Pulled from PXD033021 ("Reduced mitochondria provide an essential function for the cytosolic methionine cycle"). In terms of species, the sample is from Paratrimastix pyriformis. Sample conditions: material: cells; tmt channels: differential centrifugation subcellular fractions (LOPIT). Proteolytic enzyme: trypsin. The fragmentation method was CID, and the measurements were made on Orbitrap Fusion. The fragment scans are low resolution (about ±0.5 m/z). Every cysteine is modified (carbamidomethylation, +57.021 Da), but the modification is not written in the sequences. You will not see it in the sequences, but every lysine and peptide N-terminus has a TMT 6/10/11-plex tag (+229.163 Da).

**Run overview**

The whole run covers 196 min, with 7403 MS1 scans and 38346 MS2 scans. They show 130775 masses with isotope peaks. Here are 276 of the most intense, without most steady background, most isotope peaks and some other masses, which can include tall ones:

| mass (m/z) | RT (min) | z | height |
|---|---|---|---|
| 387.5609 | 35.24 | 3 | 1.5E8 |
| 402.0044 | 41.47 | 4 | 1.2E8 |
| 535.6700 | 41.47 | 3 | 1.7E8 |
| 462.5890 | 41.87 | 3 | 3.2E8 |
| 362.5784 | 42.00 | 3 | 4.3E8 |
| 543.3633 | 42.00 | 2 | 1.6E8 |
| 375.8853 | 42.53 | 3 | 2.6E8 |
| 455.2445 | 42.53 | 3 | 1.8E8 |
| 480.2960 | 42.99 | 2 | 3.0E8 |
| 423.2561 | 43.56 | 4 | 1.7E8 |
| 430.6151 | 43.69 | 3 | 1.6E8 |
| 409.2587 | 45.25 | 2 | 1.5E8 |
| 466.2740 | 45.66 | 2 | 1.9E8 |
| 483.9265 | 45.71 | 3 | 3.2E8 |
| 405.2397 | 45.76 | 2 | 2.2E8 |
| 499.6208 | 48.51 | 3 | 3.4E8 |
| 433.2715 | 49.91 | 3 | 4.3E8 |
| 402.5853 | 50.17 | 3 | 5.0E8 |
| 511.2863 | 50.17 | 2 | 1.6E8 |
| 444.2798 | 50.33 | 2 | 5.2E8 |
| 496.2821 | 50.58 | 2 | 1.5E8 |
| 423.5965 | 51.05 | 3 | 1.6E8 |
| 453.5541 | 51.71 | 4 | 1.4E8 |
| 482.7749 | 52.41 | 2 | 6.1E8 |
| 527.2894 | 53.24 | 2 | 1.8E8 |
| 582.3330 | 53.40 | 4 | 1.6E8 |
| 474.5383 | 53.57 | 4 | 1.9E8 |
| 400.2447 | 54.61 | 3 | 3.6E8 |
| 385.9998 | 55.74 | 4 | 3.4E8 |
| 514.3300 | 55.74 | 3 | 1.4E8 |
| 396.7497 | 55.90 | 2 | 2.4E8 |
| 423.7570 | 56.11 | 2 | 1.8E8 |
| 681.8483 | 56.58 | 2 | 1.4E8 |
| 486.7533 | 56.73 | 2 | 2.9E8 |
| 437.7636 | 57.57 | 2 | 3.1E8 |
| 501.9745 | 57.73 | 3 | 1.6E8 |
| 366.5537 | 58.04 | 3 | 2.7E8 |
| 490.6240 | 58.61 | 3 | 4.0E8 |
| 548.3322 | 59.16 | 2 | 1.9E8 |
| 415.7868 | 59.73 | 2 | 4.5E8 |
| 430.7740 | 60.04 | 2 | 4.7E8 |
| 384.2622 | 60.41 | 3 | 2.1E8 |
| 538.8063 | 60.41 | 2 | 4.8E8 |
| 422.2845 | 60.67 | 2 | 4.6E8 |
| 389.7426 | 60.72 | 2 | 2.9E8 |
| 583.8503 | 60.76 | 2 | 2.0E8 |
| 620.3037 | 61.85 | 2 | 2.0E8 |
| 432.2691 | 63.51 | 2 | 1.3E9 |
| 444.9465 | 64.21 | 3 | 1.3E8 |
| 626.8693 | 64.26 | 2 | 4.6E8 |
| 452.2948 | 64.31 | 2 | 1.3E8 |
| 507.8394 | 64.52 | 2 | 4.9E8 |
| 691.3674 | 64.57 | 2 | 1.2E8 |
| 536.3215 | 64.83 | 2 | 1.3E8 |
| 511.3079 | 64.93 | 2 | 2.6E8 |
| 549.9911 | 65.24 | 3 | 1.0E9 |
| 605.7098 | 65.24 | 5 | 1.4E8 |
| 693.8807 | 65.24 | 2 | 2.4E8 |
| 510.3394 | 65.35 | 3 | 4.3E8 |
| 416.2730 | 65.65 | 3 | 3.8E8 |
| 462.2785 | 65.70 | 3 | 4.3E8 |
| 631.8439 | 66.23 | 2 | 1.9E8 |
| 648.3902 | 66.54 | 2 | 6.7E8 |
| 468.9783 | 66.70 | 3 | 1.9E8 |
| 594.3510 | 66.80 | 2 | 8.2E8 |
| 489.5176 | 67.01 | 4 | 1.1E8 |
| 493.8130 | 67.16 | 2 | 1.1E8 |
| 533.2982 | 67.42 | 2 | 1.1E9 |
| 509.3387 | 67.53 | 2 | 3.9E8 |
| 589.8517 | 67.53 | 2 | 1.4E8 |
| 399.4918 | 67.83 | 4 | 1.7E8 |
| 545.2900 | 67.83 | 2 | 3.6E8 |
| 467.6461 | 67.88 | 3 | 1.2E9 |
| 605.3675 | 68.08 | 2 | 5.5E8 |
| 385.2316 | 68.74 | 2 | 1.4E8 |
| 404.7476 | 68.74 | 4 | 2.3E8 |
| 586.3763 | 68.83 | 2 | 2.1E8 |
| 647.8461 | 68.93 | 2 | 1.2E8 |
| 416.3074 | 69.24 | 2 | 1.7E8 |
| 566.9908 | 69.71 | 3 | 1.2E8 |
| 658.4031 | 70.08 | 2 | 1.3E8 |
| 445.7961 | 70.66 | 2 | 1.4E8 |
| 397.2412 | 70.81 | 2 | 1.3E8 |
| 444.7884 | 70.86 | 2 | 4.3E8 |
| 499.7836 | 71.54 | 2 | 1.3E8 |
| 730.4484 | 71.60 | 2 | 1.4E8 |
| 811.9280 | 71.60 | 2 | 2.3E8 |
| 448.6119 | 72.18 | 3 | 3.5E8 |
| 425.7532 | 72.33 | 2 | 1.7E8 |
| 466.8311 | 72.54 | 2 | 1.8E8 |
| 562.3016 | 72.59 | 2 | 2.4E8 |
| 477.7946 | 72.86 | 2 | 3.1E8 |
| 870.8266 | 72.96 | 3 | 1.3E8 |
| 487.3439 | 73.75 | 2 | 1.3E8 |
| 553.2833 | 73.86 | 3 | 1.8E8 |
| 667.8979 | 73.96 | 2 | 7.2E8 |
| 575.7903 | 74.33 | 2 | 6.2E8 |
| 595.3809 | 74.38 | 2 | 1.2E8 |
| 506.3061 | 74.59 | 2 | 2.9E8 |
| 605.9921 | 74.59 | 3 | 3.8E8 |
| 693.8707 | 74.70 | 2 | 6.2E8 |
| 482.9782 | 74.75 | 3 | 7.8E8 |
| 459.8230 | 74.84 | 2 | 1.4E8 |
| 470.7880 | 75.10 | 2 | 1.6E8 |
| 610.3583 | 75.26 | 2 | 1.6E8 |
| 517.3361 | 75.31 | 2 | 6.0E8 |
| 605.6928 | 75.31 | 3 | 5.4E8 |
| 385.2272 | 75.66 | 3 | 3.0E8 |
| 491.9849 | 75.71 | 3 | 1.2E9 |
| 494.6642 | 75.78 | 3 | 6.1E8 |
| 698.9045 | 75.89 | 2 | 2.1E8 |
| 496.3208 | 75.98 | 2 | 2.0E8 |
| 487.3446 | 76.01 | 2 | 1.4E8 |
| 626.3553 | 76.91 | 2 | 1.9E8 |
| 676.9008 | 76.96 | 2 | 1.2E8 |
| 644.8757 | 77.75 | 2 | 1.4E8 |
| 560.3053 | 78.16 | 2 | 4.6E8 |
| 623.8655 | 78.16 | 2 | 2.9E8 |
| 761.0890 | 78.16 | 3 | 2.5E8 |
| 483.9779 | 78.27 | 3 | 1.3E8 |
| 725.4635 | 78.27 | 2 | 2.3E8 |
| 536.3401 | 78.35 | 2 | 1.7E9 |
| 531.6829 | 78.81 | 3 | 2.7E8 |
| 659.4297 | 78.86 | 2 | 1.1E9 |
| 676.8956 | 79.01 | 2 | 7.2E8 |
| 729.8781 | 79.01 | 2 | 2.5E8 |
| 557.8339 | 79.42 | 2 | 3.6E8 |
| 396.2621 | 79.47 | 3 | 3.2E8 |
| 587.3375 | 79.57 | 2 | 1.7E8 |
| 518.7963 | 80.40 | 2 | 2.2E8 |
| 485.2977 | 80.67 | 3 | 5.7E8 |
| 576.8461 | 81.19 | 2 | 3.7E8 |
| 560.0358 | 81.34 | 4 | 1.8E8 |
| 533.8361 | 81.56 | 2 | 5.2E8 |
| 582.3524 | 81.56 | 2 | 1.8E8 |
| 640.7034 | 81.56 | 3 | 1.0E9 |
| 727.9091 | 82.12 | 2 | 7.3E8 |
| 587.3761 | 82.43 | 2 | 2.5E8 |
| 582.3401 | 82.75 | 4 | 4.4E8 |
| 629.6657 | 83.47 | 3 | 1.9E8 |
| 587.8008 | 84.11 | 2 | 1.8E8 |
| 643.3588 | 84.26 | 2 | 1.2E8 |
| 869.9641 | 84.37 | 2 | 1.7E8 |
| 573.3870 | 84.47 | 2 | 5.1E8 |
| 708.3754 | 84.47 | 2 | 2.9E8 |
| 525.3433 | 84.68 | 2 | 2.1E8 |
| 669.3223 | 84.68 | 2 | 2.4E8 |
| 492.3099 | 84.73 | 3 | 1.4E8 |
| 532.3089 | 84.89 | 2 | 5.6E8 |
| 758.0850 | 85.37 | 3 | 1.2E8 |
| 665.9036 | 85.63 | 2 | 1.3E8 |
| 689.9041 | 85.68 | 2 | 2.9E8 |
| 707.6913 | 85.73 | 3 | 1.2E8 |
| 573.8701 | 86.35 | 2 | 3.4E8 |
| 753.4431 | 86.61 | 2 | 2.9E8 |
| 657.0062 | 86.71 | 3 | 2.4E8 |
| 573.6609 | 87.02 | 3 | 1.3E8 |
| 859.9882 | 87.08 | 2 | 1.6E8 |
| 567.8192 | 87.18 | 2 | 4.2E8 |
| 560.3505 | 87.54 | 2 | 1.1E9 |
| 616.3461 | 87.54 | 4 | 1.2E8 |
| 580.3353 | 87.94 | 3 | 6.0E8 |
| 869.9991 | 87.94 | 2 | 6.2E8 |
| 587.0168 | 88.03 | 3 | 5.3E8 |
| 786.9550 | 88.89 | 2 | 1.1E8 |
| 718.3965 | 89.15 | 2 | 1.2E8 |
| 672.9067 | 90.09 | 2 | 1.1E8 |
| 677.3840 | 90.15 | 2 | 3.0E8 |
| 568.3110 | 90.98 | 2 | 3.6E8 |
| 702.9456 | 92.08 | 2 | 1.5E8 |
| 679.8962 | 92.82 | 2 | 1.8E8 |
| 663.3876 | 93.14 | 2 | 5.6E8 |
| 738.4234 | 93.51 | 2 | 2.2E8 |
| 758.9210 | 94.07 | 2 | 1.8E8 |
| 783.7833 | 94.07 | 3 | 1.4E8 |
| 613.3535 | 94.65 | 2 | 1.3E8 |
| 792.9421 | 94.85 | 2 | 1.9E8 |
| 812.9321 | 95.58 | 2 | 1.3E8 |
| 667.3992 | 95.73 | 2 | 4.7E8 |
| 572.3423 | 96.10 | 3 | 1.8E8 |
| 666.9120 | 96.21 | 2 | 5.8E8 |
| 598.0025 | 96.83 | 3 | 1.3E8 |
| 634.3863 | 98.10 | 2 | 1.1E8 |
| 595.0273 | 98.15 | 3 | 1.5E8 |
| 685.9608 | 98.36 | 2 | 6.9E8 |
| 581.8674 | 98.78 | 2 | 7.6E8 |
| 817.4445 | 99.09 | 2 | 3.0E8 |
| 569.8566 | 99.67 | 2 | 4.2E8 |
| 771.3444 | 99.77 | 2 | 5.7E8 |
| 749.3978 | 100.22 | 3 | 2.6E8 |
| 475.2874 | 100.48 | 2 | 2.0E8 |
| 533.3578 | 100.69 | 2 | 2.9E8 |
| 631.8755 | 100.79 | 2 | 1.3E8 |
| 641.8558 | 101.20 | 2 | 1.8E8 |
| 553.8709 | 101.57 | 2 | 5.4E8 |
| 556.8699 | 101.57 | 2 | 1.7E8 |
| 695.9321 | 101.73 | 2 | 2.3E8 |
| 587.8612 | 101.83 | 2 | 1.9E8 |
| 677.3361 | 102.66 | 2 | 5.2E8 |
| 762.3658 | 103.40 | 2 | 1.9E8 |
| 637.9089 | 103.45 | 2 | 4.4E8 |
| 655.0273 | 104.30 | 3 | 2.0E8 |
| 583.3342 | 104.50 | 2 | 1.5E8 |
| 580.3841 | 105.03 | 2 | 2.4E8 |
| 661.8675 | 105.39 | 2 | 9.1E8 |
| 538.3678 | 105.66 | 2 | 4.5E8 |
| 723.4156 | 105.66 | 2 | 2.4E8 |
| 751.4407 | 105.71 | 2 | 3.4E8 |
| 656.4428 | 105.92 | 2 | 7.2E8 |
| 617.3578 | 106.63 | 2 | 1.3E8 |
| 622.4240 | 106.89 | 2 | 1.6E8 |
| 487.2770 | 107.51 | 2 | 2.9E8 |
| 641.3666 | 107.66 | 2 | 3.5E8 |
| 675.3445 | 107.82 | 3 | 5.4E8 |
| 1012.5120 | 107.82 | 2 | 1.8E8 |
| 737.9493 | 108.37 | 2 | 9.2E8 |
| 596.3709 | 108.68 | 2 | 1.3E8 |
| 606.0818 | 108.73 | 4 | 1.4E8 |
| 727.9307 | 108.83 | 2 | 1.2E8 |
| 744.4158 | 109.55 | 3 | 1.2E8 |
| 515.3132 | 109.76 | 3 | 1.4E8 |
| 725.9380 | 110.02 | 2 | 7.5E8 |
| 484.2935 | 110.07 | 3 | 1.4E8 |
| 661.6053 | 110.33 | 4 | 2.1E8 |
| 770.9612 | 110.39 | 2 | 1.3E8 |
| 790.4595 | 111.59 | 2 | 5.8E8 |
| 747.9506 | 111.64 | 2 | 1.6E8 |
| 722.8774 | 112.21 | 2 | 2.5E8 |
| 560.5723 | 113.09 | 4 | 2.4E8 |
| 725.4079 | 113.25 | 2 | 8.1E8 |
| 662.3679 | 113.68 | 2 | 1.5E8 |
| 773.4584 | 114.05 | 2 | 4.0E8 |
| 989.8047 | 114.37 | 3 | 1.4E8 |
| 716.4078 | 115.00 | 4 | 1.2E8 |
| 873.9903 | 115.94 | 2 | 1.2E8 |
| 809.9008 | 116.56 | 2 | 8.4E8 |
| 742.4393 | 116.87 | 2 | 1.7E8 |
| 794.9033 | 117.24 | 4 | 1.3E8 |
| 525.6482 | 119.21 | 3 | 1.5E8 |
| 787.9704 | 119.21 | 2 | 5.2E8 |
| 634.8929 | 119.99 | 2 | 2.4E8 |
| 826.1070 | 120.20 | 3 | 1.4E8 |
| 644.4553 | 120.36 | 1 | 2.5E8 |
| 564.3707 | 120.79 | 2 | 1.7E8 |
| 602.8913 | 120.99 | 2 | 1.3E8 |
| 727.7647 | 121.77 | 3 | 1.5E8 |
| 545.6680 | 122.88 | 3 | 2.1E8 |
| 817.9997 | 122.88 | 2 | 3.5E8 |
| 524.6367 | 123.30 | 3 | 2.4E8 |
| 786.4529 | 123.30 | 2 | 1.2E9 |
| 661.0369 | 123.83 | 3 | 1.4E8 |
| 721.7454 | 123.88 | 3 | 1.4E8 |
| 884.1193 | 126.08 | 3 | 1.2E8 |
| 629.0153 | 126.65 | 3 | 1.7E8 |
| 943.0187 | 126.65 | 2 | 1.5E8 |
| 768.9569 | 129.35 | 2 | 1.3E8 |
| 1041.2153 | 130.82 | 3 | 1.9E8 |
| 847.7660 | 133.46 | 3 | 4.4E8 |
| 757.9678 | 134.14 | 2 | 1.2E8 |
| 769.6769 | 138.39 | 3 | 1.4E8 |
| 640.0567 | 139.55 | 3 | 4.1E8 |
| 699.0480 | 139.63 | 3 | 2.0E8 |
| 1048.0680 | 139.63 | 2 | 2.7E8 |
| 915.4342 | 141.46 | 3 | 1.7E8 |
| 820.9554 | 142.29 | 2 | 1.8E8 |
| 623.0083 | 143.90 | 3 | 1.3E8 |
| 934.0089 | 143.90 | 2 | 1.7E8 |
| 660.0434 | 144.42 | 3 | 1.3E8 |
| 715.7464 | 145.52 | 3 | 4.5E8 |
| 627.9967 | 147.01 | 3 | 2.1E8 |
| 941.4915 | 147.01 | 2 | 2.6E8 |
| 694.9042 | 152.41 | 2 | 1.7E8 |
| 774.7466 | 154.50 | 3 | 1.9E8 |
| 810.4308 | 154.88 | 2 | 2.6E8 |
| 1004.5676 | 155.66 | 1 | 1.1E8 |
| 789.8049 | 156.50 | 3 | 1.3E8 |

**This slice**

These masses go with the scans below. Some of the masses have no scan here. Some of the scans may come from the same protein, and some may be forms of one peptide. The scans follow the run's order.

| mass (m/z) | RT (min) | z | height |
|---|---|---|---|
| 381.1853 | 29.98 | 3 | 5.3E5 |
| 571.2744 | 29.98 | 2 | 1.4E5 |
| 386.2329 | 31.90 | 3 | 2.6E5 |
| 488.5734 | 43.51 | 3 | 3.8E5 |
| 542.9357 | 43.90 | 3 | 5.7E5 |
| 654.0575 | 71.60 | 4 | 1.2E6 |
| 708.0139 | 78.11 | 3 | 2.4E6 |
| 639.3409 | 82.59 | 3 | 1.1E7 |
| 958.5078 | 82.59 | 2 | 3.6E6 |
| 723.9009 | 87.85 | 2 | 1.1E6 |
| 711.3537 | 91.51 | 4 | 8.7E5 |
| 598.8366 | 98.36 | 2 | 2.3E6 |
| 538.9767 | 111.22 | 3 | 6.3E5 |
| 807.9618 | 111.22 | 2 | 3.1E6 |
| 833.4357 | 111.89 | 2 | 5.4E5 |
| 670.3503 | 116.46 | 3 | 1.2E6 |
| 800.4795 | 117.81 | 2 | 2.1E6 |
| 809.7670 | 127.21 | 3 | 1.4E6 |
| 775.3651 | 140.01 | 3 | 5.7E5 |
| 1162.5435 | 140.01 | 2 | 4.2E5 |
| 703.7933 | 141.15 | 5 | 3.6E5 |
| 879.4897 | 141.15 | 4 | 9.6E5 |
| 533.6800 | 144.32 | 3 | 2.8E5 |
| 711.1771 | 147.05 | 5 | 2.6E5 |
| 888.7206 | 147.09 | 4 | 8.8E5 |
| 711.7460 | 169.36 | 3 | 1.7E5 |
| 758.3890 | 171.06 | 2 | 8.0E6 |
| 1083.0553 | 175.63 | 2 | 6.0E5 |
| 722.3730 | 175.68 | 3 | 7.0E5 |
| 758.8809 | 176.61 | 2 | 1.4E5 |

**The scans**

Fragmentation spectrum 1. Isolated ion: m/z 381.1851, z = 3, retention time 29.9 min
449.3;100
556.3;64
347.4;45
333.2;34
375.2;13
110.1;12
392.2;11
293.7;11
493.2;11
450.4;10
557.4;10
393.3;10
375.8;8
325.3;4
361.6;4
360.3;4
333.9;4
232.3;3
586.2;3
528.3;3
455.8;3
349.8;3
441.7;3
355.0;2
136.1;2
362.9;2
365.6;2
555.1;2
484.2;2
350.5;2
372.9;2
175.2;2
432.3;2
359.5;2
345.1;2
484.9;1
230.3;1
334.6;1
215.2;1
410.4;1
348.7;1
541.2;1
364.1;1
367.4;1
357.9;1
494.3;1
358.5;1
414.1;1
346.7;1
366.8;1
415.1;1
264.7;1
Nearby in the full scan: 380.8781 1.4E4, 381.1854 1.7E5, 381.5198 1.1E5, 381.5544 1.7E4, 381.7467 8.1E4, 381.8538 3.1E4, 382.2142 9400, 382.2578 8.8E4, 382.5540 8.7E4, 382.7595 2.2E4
Best candidate: YYHGCGR (99%)
Peaks accounted for: 110.1 Imm-H, 136.1 Imm-Y, 232.3 y2, 293.7 y5²⁺, 347.4 b3²⁺, 392.2 y3, 449.3 y4, 450.4 y4+i, 455.8 b5²⁺, 484.2 b6²⁺, 528.3 a2, 556.3 b2, 557.4 b2+i, 586.2 y5

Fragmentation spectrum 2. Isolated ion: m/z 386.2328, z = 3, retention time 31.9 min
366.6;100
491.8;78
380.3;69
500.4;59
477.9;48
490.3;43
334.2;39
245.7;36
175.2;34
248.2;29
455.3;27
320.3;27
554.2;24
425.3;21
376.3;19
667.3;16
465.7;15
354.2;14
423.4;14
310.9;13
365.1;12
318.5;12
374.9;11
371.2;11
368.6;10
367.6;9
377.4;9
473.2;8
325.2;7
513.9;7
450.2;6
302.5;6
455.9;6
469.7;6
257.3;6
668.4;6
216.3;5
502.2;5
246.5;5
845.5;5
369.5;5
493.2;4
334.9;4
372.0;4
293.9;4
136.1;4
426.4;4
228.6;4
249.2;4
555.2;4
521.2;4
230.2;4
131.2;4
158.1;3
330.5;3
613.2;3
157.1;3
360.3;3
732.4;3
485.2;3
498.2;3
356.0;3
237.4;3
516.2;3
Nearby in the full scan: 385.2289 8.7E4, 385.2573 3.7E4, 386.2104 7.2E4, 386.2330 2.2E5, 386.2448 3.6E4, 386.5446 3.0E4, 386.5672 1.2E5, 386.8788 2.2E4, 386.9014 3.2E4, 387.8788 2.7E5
Best candidate: none found

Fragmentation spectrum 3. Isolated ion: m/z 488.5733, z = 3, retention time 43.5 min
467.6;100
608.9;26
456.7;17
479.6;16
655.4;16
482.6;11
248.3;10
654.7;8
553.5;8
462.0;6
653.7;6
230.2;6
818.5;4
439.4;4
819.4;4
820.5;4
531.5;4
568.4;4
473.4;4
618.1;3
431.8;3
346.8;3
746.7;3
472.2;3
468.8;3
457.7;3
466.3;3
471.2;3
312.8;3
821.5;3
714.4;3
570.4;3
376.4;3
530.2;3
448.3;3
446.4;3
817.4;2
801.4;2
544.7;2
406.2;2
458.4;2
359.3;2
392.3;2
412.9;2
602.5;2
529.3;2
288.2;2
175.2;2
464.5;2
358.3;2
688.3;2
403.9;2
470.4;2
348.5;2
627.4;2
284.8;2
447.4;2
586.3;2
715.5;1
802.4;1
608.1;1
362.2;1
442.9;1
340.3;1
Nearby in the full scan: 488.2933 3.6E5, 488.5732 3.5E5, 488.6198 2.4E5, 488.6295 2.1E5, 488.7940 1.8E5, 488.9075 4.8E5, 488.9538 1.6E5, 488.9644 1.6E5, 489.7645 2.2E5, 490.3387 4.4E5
Best candidate: not identified

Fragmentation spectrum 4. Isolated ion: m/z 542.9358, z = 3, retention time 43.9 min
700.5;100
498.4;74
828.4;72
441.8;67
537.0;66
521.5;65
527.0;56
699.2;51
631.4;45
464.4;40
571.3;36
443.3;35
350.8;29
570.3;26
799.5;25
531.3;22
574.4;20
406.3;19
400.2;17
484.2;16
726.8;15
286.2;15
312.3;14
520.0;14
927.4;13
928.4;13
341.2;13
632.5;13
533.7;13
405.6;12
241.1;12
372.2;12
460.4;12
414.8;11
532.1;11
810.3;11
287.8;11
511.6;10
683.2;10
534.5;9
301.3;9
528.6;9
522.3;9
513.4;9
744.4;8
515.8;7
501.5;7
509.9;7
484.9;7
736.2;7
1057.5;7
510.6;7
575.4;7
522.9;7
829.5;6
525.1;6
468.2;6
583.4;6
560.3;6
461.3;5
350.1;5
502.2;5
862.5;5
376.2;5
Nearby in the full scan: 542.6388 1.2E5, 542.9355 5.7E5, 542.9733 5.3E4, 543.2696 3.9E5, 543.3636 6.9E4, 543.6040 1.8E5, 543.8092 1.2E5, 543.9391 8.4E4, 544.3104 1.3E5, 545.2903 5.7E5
Best candidate: AAAQEVEEEEHR (99%)
Peaks accounted for: 301.3 b1, 312.3 y2, 350.1 y5²⁺, 372.2 b2, 400.2 b6²⁺, 414.8 y6²⁺, 443.3 b3, 464.4 y7²⁺, 537.0 precursor-H2O³⁺, 570.3 y4, 571.3 b4, 699.2 y5, 700.5 b5, 726.8 b11²⁺, 799.5 b6, 810.3 y6-H2O, 828.4 y6, 829.5 y6+i, 927.4 y7, 1057.5 b8

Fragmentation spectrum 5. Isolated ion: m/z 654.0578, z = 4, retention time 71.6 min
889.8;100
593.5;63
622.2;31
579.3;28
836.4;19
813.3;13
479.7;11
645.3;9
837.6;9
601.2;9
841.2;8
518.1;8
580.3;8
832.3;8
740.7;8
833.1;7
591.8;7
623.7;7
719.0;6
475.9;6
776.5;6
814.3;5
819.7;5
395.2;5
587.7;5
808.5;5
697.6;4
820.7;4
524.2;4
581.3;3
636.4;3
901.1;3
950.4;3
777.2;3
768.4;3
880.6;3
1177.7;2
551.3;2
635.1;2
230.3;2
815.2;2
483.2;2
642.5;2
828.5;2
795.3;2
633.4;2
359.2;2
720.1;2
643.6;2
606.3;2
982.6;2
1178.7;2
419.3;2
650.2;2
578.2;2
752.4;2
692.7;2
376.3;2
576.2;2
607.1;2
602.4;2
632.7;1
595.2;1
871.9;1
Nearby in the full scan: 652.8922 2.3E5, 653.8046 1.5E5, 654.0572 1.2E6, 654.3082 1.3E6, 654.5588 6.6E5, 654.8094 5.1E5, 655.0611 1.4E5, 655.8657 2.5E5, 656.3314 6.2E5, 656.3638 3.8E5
Best candidate: EGYAWPEDKEHCEEYGR (99%)
Peaks accounted for: 395.2 y3, 475.9 y7²⁺, 479.7 y9³⁺, 518.1 y10³⁺, 524.2 y4, 551.3 a3, 579.3 b3, 593.5 y12³⁺, 601.2 b11³⁺, 622.2 a4, 636.4 y5-NH3, 719.0 y9²⁺, 776.5 y10²⁺, 795.3 y6-H2O, 813.3 y6, 814.3 y6+i, 836.4 b5, 841.2 y11²⁺, 889.8 y12²⁺, 901.1 b11²⁺, 950.4 y7, 1177.7 b8, 1178.7 b8+i

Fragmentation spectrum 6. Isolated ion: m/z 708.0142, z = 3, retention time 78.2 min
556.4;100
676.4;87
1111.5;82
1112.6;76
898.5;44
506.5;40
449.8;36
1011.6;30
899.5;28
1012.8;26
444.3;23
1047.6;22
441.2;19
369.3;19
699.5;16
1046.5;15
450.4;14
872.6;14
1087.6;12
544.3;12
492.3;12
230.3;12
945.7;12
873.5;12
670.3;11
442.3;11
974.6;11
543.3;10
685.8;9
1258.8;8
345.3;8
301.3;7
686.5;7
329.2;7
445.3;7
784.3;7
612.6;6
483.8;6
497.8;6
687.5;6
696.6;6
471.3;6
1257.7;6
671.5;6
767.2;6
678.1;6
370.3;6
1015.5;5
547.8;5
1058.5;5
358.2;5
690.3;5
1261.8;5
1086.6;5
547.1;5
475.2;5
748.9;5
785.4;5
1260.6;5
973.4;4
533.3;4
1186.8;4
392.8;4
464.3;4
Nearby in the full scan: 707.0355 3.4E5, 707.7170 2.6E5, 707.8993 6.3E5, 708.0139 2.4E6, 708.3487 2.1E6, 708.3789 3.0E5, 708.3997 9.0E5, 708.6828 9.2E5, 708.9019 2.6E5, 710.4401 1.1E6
Best candidate: TLPENNIPDEDDDLHR (90%)
Peaks accounted for: 444.3 b2, 445.3 b2+i, 449.8 b6²⁺, 450.4 y7²⁺, 506.5 b7²⁺, 556.4 y9²⁺, 784.3 b5, 898.5 b6, 974.6 b15²⁺, 1011.6 b7, 1111.5 y9

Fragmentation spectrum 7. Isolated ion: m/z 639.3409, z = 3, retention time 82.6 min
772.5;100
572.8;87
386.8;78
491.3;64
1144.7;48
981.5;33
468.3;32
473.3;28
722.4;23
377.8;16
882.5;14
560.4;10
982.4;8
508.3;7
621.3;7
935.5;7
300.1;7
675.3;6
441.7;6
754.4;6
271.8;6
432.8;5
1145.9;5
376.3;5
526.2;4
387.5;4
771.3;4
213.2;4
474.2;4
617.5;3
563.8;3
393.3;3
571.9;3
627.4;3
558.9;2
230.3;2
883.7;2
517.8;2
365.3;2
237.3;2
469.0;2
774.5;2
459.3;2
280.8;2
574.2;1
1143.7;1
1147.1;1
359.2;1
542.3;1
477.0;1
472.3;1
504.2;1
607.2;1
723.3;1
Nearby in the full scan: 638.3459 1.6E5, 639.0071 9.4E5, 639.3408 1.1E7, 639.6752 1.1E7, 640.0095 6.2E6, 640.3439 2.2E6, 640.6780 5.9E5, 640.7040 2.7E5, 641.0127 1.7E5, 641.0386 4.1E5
Best candidate: YASTTEVYPDSPK (99%)
Peaks accounted for: 376.3 y1, 386.8 y5²⁺, 393.3 b1, 432.8 b6-H2O²⁺, 441.7 b6²⁺, 468.3 y6²⁺, 473.3 y2, 474.2 y2+i, 491.3 b7²⁺, 560.4 y3, 563.8 b8-H2O²⁺, 572.8 b8²⁺, 621.3 b9²⁺, 675.3 y4, 722.4 b11²⁺, 772.5 y5, 882.5 b6, 883.7 b6+i, 935.5 y6, 981.5 b7, 982.4 b7+i, 1144.7 b8, 1145.9 b8+i

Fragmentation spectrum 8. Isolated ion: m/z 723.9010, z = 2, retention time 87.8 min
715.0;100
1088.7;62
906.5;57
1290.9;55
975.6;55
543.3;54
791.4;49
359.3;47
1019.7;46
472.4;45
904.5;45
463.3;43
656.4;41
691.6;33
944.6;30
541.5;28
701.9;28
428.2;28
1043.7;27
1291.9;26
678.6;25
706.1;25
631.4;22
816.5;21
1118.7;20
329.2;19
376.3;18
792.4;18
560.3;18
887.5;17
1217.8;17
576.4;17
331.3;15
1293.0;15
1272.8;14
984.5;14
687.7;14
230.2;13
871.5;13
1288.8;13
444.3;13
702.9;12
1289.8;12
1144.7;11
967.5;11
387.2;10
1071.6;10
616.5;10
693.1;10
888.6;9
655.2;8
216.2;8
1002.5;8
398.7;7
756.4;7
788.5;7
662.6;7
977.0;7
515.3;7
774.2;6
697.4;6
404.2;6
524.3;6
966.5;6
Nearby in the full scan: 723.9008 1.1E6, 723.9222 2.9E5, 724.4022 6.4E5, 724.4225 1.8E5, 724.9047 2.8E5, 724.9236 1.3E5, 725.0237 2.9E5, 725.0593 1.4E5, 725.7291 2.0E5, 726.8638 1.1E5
Best candidate: ELALCAGVTGAR (99%)
Peaks accounted for: 331.3 a1, 359.3 b1, 387.2 y4-NH3 or y8-H2O²⁺, 404.2 y4, 444.3 a2, 472.4 b2, 515.3 a3, 543.3 b3, 560.3 y6, 631.4 y7, 656.4 b4, 715.0 precursor-H2O²⁺, 788.5 a5, 791.4 y8, 792.4 y8+i, 816.5 b5, 887.5 b6, 888.6 b6+i, 904.5 y9, 944.6 b7, 975.6 y10, 1043.7 b8, 1071.6 y11-NH3, 1088.7 y11, 1144.7 b9, 1272.8 b11

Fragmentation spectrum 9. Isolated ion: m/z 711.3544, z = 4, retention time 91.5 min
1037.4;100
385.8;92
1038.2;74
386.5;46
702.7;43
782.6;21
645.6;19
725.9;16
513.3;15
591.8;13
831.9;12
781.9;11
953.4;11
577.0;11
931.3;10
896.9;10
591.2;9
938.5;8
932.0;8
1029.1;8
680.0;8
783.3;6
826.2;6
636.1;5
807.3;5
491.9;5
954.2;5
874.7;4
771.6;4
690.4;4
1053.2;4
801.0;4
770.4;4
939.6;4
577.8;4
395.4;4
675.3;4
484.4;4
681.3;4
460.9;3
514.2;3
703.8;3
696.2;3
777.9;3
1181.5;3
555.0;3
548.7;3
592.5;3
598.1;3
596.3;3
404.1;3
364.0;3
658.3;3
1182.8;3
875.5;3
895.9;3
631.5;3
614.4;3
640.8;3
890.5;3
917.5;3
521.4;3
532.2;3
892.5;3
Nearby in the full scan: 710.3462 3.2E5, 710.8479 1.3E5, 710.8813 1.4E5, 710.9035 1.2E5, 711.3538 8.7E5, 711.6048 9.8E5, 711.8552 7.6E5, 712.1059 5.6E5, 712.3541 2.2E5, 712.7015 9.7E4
Best candidate: SCCTSINEVICHGIPDTRPLQR (99%)
Peaks accounted for: 385.8 y6²⁺, 513.3 y4, 514.2 y4+i, 577.0 y10²⁺, 591.2 b8²⁺, 645.6 y11²⁺, 702.7 y18³⁺, 770.4 y6, 781.9 y13²⁺, 807.3 b5-H2O, 831.9 y14²⁺, 895.9 y15²⁺, 931.3 b14²⁺, 938.5 b6, 939.6 b6+i, 953.4 y16²⁺, 1037.4 b16²⁺, 1053.2 y18²⁺, 1181.5 b8

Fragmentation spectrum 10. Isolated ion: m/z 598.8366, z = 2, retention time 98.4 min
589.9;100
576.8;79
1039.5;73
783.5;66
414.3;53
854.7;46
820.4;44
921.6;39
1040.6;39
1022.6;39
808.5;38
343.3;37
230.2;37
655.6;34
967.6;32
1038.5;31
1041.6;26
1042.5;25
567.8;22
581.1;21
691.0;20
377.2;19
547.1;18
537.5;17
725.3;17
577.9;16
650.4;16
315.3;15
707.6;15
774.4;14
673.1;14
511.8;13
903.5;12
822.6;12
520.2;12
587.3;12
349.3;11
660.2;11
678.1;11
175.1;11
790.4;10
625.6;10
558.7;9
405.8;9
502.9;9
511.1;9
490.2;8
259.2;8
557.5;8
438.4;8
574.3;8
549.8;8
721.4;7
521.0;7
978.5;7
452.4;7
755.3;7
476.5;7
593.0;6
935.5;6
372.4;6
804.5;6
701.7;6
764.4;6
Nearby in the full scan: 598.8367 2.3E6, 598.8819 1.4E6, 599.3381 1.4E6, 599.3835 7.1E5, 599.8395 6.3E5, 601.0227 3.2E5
Best candidate: FCIGTLTR (99%)
Peaks accounted for: 175.1 y1, 259.2 y2-NH3, 349.3 a1, 372.4 y3-NH3, 377.2 b1, 490.2 y4, 537.5 b2, 589.9 precursor-H2O²⁺, 650.4 b3, 660.2 y6, 707.6 b4, 790.4 b5-H2O, 808.5 b5, 820.4 y7, 903.5 b6-H2O, 921.6 b6, 1022.6 b7

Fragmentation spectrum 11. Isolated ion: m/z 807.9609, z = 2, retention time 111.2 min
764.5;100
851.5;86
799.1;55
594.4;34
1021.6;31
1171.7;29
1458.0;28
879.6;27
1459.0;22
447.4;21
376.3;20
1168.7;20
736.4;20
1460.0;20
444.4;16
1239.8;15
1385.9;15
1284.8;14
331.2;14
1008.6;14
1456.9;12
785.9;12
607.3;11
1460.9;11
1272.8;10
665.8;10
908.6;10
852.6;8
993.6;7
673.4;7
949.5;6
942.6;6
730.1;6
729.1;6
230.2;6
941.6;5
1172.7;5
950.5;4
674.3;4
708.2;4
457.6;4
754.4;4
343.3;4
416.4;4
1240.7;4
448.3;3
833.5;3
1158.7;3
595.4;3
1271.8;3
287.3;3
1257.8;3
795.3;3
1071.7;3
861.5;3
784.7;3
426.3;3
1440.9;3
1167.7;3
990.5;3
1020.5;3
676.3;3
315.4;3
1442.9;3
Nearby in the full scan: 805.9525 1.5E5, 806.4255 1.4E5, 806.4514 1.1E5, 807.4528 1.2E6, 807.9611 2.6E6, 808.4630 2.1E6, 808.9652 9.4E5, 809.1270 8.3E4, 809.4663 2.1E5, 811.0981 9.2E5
Best candidate: TIYEDGIFAK (99%)
Peaks accounted for: 331.2 b1, 376.3 y1, 416.4 a2, 426.3 b2-H2O, 444.4 b2, 447.4 y2, 448.3 y2+i, 594.4 y3, 595.4 y3+i, 607.3 b3, 736.4 b4, 764.5 y5, 799.1 precursor-H2O²⁺, 833.5 b5-H2O, 851.5 b5, 852.6 b5+i, 861.5 y6-H2O, 879.6 y6, 908.6 b6, 990.5 y7-H2O, 993.6 a7, 1008.6 y7, 1021.6 b7, 1168.7 b8, 1171.7 y8, 1172.7 y8+i, 1239.8 b9, 1240.7 b9+i, 1284.8 y9

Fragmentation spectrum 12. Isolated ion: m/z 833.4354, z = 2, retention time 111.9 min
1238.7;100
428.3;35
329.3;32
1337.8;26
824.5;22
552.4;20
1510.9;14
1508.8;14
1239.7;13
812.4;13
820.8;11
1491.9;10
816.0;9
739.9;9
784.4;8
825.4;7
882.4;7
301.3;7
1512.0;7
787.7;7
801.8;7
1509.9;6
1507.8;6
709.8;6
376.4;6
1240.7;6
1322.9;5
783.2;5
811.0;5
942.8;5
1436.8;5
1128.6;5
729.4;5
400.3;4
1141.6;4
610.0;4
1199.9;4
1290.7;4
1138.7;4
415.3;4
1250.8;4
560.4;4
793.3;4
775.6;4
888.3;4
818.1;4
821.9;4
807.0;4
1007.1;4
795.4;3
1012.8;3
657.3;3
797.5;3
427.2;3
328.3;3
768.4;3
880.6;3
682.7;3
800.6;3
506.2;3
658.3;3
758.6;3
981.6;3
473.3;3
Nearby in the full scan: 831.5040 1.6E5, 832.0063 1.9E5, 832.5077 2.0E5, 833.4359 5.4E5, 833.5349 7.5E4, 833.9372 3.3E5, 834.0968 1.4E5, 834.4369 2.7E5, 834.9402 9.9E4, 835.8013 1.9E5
Best candidate: VVPCVSAWAYER (99%)
Peaks accounted for: 301.3 a1, 329.3 b1, 400.3 a2, 428.3 b2, 657.3 a4, 784.4 b5, 795.4 y6, 824.5 precursor-H2O²⁺, 882.4 y7, 942.8 b7, 981.6 y8, 1128.6 b8, 1141.6 y9, 1238.7 y10, 1239.7 y10+i, 1337.8 y11, 1491.9 b11

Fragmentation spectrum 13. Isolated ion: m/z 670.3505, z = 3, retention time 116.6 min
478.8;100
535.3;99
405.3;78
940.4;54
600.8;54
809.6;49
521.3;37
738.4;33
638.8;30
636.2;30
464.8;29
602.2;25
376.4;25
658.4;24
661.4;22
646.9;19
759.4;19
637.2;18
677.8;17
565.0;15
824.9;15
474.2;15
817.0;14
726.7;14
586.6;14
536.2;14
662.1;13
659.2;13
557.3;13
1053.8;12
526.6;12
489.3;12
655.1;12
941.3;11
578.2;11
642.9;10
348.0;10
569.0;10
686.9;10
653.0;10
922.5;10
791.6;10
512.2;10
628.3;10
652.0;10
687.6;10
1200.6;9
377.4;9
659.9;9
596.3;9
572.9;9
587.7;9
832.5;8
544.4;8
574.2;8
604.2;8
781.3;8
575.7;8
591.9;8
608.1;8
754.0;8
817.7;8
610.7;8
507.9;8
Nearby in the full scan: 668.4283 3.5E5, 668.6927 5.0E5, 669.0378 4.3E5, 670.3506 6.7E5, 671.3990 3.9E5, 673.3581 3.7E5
Best candidate: VVEHDFIMATYLADR (99%)
Peaks accounted for: 348.0 b4²⁺, 405.3 y7²⁺ or b5²⁺, 474.2 y4, 478.8 b6²⁺, 535.3 b7²⁺, 557.3 b3, 600.8 y10²⁺ or b8²⁺, 636.2 b9²⁺, 658.4 y11²⁺, 686.9 b10²⁺, 726.7 y12²⁺, 738.4 y6, 759.4 b11-H2O²⁺, 791.6 y13²⁺, 809.6 y7 or b5, 824.9 b12²⁺, 940.4 y8, 941.3 y8+i, 1200.6 y10 or b8

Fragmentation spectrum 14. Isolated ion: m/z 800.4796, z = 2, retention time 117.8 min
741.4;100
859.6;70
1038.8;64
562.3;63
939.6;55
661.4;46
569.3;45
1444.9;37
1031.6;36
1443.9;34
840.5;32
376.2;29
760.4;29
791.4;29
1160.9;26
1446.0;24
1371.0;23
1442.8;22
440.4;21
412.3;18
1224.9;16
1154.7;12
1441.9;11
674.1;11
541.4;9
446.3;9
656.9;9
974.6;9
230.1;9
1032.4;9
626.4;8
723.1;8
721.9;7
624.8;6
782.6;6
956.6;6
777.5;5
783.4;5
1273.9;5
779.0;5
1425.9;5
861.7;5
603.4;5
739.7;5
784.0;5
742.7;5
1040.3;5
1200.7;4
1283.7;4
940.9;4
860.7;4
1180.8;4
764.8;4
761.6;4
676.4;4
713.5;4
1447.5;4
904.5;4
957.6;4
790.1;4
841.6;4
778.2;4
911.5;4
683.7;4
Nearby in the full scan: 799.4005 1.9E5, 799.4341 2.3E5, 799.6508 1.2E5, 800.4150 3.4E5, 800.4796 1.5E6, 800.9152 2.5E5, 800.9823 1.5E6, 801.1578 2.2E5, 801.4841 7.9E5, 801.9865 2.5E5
Best candidate: PIEGDVVVWK (99%)
Peaks accounted for: 376.2 y1, 412.3 a2, 440.4 b2, 541.4 a3, 562.3 y2, 569.3 b3, 626.4 b4, 661.4 y3, 713.5 a5, 741.4 b5, 760.4 y4, 791.4 precursor-H2O²⁺, 840.5 b6, 859.6 y5, 860.7 y5+i, 911.5 a7, 939.6 b7, 956.6 y6-H2O, 974.6 y6, 1031.6 y7, 1038.8 b8, 1160.9 y8, 1224.9 b9, 1273.9 y9

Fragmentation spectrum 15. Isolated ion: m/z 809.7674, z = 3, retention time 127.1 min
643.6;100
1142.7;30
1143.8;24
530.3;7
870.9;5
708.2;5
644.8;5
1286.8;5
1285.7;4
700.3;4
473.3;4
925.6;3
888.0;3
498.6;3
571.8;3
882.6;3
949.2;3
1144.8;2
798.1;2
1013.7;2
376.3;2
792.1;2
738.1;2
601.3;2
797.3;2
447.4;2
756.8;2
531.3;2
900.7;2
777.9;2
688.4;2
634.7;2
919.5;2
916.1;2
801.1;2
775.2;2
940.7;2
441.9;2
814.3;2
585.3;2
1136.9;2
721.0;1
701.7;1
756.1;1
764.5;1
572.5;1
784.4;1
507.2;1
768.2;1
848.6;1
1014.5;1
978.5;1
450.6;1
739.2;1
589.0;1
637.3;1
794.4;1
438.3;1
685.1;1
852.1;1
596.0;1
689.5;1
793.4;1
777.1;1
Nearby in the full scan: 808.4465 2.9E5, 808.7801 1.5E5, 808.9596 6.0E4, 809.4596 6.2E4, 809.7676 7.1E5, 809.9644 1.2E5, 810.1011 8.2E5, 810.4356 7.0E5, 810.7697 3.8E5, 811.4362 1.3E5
Best candidate: ELIDISLEPPENCSAGPK (99%)
Peaks accounted for: 376.3 y1, 473.3 y2, 530.3 y3, 531.3 y3+i, 601.3 y4, 643.6 y10²⁺, 700.3 b4, 708.2 y11²⁺, 882.6 b6-H2O, 1013.7 b7, 1014.5 b7+i, 1142.7 b8, 1143.8 b8+i, 1285.7 y10

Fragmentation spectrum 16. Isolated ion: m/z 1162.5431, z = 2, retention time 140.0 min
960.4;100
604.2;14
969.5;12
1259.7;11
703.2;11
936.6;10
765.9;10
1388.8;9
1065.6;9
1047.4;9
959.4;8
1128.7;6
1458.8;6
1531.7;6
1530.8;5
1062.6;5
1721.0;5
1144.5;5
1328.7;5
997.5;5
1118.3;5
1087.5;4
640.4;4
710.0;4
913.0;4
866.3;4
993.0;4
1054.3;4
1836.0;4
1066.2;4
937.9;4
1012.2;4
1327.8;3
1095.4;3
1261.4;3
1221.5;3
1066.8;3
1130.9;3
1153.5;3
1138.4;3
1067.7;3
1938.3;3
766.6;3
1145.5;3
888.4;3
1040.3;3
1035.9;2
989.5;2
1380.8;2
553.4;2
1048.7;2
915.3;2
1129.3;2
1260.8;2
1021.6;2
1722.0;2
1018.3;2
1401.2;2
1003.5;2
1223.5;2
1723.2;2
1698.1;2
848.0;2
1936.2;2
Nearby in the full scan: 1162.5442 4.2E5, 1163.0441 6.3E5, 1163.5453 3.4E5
Best candidate: QMDVYMFDEPSSYLDVR (99%)
Peaks accounted for: 604.2 b3, 703.2 b4, 936.6 y8, 969.5 a6, 997.5 b6, 1048.7 y9-NH3, 1065.6 y9, 1144.5 b7, 1145.5 b7+i, 1259.7 b8, 1260.8 b8+i, 1327.8 y11, 1388.8 b9, 1458.8 y12, 1721.0 y14, 1722.0 y14+i, 1836.0 y15

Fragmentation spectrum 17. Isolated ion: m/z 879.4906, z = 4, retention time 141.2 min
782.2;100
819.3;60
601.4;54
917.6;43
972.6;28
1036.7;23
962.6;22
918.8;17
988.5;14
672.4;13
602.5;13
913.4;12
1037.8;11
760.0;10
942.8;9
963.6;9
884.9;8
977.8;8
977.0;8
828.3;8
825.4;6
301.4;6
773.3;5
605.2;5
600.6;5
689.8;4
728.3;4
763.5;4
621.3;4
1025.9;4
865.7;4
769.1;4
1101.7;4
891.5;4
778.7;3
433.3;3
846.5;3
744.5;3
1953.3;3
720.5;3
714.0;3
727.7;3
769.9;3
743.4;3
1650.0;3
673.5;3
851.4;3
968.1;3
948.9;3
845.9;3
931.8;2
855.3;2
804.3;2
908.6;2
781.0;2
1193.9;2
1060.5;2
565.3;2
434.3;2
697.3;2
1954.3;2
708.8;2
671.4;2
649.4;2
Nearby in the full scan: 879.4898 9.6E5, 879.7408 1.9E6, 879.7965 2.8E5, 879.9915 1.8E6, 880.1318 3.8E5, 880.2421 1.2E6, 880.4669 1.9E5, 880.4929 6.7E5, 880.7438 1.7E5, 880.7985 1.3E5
Best candidate: MNDLTIPAQQLTVLGQPPAPAPSTTAAPAGK (90%)
Peaks accounted for: 301.4 y4²⁺, 433.3 y2, 565.3 y10²⁺, 601.4 y4, 602.5 y4+i, 649.4 y12²⁺, 672.4 y5, 673.5 y5+i, 743.4 y6, 782.2 y15²⁺, 804.3 b5, 845.9 y16²⁺, 865.7 y17-H2O²⁺, 884.9 b14²⁺, 913.4 b15²⁺, 917.6 b6, 968.1 b16-H2O²⁺, 977.0 b16²⁺, 1193.9 b21²⁺, 1953.3 b16, 1954.3 b16+i

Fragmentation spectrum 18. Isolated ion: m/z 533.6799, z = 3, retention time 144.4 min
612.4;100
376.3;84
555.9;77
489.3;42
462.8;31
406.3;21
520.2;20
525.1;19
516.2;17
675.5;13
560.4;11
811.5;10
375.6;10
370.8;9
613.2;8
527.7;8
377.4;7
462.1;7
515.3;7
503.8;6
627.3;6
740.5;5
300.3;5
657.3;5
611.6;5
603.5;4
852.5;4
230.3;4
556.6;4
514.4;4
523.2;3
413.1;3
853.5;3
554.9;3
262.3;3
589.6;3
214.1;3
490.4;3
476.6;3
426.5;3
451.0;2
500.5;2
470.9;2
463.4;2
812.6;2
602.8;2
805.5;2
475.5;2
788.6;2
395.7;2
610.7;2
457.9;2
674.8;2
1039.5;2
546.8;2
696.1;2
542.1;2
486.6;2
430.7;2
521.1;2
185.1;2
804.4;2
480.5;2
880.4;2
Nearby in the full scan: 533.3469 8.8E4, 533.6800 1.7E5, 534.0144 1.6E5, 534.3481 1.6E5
Best candidate: NLGILALDALK (99%)
Peaks accounted for: 370.8 b5²⁺, 376.3 y1, 377.4 y1+i, 406.3 b6²⁺, 462.8 b7²⁺, 489.3 y2, 490.4 y2+i, 514.4 b3, 520.2 b8²⁺, 527.7 precursor-H2O³⁺, 555.9 b9²⁺, 560.4 y3, 612.4 b10²⁺, 627.3 b4, 657.3 y4-H2O, 675.5 y4, 740.5 b5, 788.6 y5, 811.5 b6, 812.6 b6+i

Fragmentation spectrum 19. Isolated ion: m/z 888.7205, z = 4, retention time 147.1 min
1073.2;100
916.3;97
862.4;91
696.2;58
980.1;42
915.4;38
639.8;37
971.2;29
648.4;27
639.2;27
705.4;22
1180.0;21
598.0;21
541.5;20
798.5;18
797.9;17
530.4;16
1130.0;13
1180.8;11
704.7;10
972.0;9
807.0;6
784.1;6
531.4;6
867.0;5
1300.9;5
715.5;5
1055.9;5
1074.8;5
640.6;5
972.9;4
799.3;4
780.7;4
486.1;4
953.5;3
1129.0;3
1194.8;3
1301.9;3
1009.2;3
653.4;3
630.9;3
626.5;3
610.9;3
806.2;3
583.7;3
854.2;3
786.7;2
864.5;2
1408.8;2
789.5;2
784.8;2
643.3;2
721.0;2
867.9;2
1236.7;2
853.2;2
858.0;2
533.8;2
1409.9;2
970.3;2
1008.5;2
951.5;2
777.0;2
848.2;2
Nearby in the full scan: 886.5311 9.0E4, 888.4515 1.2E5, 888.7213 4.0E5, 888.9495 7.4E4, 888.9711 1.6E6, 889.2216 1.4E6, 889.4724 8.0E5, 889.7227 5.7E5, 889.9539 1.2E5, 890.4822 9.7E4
Best candidate: THGIEADQITLWQPYEFDLADVHLPGK (99%)
Peaks accounted for: 530.4 y3, 531.4 y3+i, 541.5 b8²⁺, 598.0 b9²⁺, 626.5 y4-NH3, 643.3 y4, 648.4 b10²⁺, 797.9 b12²⁺, 862.4 b13²⁺, 867.0 y13²⁺, 915.4 y14²⁺, 953.5 b7, 1129.0 y17²⁺, 1130.0 b17²⁺, 1180.0 y18²⁺, 1194.8 b9, 1408.8 b11, 1409.9 b11+i

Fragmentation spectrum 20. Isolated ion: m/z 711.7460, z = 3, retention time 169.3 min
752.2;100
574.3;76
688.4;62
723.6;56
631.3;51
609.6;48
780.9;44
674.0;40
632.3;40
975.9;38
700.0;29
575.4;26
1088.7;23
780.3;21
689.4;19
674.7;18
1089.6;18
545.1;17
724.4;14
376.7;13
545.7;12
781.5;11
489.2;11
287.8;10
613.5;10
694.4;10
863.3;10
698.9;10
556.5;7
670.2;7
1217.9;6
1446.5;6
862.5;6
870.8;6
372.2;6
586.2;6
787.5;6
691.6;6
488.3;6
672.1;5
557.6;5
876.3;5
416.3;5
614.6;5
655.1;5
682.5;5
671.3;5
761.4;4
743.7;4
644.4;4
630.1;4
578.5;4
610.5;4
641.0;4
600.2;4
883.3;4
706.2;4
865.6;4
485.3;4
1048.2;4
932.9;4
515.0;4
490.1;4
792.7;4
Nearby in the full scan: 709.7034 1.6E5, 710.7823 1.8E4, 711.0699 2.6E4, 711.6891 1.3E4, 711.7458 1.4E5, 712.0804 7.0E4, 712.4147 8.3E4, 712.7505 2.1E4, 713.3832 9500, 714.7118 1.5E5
Best candidate: YLLDQLLEEVGGPTK (99%)
Peaks accounted for: 287.8 y3²⁺, 545.1 b7²⁺, 556.5 y3-H2O, 574.3 y3, 575.4 y3+i, 609.6 b8²⁺, 613.5 y4-H2O, 614.6 y4-H2O+i, 631.3 y4, 674.0 b9²⁺, 688.4 y5, 689.4 y5+i, 723.6 b10²⁺, 752.2 b11²⁺, 780.9 b12²⁺, 787.5 y6, 862.5 b5, 975.9 b6, 1088.7 b7, 1089.6 b7+i, 1217.9 b8

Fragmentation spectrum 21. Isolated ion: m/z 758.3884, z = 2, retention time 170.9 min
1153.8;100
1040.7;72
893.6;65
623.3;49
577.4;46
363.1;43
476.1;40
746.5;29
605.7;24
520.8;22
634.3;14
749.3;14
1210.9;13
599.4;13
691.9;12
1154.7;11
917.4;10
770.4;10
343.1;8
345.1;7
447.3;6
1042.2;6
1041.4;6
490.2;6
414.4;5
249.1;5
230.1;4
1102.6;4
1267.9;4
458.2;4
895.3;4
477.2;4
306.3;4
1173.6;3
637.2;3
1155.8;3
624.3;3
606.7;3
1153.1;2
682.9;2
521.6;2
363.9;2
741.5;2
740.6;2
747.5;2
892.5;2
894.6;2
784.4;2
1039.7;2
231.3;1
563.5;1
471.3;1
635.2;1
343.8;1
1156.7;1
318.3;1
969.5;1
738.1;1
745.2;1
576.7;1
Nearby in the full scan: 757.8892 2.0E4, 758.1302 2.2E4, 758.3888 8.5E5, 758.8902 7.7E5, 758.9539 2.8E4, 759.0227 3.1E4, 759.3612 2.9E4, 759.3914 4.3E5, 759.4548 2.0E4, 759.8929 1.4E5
Best candidate: LAGQFFFIGGDD (99%)
Peaks accounted for: 249.1 y2, 306.3 y3, 343.1 b1, 345.1 y4-H2O, 363.1 y4, 414.4 b2, 458.2 y5-H2O, 476.1 y5, 477.2 y5+i, 599.4 b4, 623.3 y6, 624.3 y6+i, 746.5 b5, 747.5 b5+i, 749.3 precursor-H2O²⁺, 770.4 y7, 893.6 b6, 894.6 b6+i, 917.4 y8, 1040.7 b7, 1102.6 y10, 1153.8 b8, 1154.7 b8+i, 1173.6 y11, 1210.9 b9, 1267.9 b10

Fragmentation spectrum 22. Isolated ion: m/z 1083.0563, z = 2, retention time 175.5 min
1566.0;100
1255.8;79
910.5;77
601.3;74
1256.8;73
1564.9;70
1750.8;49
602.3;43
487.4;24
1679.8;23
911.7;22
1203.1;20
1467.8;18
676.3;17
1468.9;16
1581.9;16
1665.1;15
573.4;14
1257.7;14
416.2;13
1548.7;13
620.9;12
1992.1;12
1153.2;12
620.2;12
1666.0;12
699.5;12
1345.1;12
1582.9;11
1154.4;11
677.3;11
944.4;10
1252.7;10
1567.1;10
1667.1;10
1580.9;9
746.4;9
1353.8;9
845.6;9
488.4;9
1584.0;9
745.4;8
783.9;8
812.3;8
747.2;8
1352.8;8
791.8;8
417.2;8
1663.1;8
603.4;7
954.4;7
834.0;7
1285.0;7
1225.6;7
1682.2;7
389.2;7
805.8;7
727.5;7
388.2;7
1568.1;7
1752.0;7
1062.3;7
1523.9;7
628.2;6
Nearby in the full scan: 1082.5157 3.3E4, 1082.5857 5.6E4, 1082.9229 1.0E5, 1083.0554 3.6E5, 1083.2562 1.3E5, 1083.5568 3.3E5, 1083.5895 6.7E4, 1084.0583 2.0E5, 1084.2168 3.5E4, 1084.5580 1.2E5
Best candidate: WANPPDWQEILTYFR (99%)
Peaks accounted for: 388.2 a1, 487.4 b2, 488.4 b2+i, 573.4 a3, 601.3 b3, 699.5 y5, 910.5 b6, 911.7 b6+i, 1255.8 y9, 1256.8 y9+i, 1352.8 y10-H2O, 1353.8 b9, 1467.8 y11, 1468.9 y11+i, 1564.9 y12, 1663.1 b12-H2O

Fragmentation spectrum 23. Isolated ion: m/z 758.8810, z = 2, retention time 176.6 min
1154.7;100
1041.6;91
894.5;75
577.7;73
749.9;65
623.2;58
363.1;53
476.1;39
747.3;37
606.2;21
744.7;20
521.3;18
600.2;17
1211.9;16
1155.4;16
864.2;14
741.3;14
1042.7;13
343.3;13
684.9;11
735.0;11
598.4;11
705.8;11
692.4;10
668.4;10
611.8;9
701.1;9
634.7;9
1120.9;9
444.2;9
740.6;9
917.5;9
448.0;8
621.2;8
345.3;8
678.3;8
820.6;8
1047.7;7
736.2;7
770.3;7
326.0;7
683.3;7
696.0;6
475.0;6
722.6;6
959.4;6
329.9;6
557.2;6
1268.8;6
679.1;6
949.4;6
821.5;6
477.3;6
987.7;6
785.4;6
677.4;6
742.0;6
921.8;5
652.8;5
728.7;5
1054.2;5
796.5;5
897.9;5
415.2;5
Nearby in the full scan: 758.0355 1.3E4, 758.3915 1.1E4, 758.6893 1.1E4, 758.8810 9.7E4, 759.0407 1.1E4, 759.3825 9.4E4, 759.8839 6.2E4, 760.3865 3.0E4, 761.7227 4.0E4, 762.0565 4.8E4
Against scan 21, the neutral mass is about 0.99 Da heavier. Shared peaks include scan 21's b1, y4, y5, y6, y7 and y8.
Best candidate: LAGQ(deam)FFFIGGDD (85%)
Peaks accounted for: 343.3 b1, 345.3 y4-H2O, 363.1 y4, 476.1 y5, 477.3 y5+i, 600.2 b4, 623.2 y6, 747.3 b5, 749.9 precursor-H2O²⁺, 770.3 y7, 894.5 b6, 917.5 y8, 1041.6 b7, 1042.7 b7+i, 1154.7 b8, 1268.8 b10

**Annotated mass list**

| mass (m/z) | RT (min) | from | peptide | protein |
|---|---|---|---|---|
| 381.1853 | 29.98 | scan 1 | YYHGCGR | Ubiquitin carboxyl-terminal hydrolase 47 C-terminal domain-containing protein (A0ABQ8UQB4) |
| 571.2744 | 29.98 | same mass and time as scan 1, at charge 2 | YYHGCGR | Ubiquitin carboxyl-terminal hydrolase 47 C-terminal domain-containing protein (A0ABQ8UQB4) |
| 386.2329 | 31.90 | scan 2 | no label | - |
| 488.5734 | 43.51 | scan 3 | no label | - |
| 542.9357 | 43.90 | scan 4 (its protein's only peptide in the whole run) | AAAQEVEEEEHR | MFS-type transporter (A0ABQ8UUJ7) (rests on one peptide) |
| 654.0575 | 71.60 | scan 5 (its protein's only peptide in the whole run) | EGYAWPEDKEHCEEYGR | RNA-splicing ligase RtcB homolog (A0ABQ8UI47) (rests on one peptide) |
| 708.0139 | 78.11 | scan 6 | TLPENNIPDEDDDLHR | Cytochrome b5 domain-containing protein 1 (A0ABQ8UER9) |
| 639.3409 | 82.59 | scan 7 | YASTTEVYPDSPK | Succinylglutamate desuccinylase / Aspartoacylase family protein (A0ABQ8UKW6) |
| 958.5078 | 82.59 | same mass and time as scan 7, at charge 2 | YASTTEVYPDSPK | Succinylglutamate desuccinylase / Aspartoacylase family protein (A0ABQ8UKW6) |
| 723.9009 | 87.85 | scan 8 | ELALCAGVTGAR | Succinylglutamate desuccinylase / Aspartoacylase family protein (A0ABQ8UKW6) |
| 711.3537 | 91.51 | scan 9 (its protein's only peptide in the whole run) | SCCTSINEVICHGIPDTRPLQR | Methionine aminopeptidase 1 (A0ABQ8UGX0) (rests on one peptide) |
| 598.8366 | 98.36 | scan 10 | FCIGTLTR | Cytochrome b5 domain-containing protein 1 (A0ABQ8UER9) |
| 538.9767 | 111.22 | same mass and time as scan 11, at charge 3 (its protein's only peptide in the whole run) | TIYEDGIFAK | Deoxyadenosine kinase (A0ABQ8UN59) (rests on one peptide) |
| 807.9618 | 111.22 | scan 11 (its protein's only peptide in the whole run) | TIYEDGIFAK | Deoxyadenosine kinase (A0ABQ8UN59) (rests on one peptide) |
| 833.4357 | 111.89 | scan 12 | VVPCVSAWAYER | Succinylglutamate desuccinylase / Aspartoacylase family protein (A0ABQ8UKW6) |
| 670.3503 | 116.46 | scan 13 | VVEHDFIMATYLADR | ATP-binding cassette sub-family E member 1 (A0ABQ8U5P2) |
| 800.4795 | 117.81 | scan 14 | PIEGDVVVWK | Ubiquitin carboxyl-terminal hydrolase 47 C-terminal domain-containing protein (A0ABQ8UQB4) |
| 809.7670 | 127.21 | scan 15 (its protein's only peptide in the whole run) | ELIDISLEPPENCSAGPK | Ubiquitin-conjugating enzyme E2 E1 (A0ABQ8UG33) (rests on one peptide) |
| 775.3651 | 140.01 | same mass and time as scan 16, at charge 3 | QMDVYMFDEPSSYLDVR | ATP-binding cassette sub-family E member 1 (A0ABQ8U5P2) |
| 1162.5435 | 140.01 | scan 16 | QMDVYMFDEPSSYLDVR | ATP-binding cassette sub-family E member 1 (A0ABQ8U5P2) |
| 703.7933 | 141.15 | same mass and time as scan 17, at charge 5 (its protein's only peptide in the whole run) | MNDLTIPAQQLTVLGQPPAPAPSTTAAPAGK | 2-hydroxy-3-oxopropionate reductase (A0ABQ8UJZ9) (rests on one peptide) |
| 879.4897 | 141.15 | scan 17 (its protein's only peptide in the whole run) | MNDLTIPAQQLTVLGQPPAPAPSTTAAPAGK | 2-hydroxy-3-oxopropionate reductase (A0ABQ8UJZ9) (rests on one peptide) |
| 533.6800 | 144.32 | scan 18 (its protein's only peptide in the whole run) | NLGILALDALK | Retrovirus-related Pol polyprotein from transposon opus (A0ABQ8U5B1) (rests on one peptide) |
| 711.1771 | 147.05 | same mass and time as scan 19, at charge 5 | THGIEADQITLWQPYEFDLADVHLPGK | Ubiquitin carboxyl-terminal hydrolase 47 C-terminal domain-containing protein (A0ABQ8UQB4) |
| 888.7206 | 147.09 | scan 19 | THGIEADQITLWQPYEFDLADVHLPGK | Ubiquitin carboxyl-terminal hydrolase 47 C-terminal domain-containing protein (A0ABQ8UQB4) |
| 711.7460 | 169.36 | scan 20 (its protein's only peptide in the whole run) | YLLDQLLEEVGGPTK | Ubiquitin carboxyl-terminal hydrolase 44 (A0ABQ8UIZ4) (rests on one peptide) |
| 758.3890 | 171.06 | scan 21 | LAGQFFFIGGDD | ATP-binding cassette sub-family E member 1 (A0ABQ8U5P2) |
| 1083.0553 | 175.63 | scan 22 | WANPPDWQEILTYFR | ATP-binding cassette sub-family E member 1 (A0ABQ8U5P2) |
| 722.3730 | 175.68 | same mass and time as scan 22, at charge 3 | WANPPDWQEILTYFR | ATP-binding cassette sub-family E member 1 (A0ABQ8U5P2) |
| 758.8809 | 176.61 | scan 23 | LAGQ(deam)FFFIGGDD | ATP-binding cassette sub-family E member 1 (A0ABQ8U5P2) |

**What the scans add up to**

- Scans 1, 14 and 19: 3 peptides of Ubiquitin carboxyl-terminal hydrolase 47 C-terminal domain-containing protein (PAPYR_2407, A0ABQ8UQB4). These scans cover residues 319-325, 398-424 and 452-461 of its 529 residues.
- Scans 6 and 10: 2 peptides of Cytochrome b5 domain-containing protein 1 (PAPYR_8714, A0ABQ8UER9). These scans cover residues 504-511 and 568-583 of its 606 residues.
- Scans 7, 8 and 12: 3 peptides of Succinylglutamate desuccinylase / Aspartoacylase family protein (PAPYR_6486, A0ABQ8UKW6). These scans cover residues 118-129 and 260-284 of its 319 residues.
- Scans 13, 16, 21, 22 and 23: 4 peptides of ATP-binding cassette sub-family E member 1 (PAPYR_11696, A0ABQ8U5P2). These scans cover residues 151-165, 253-269, 537-551 and 610-621 of its 621 residues.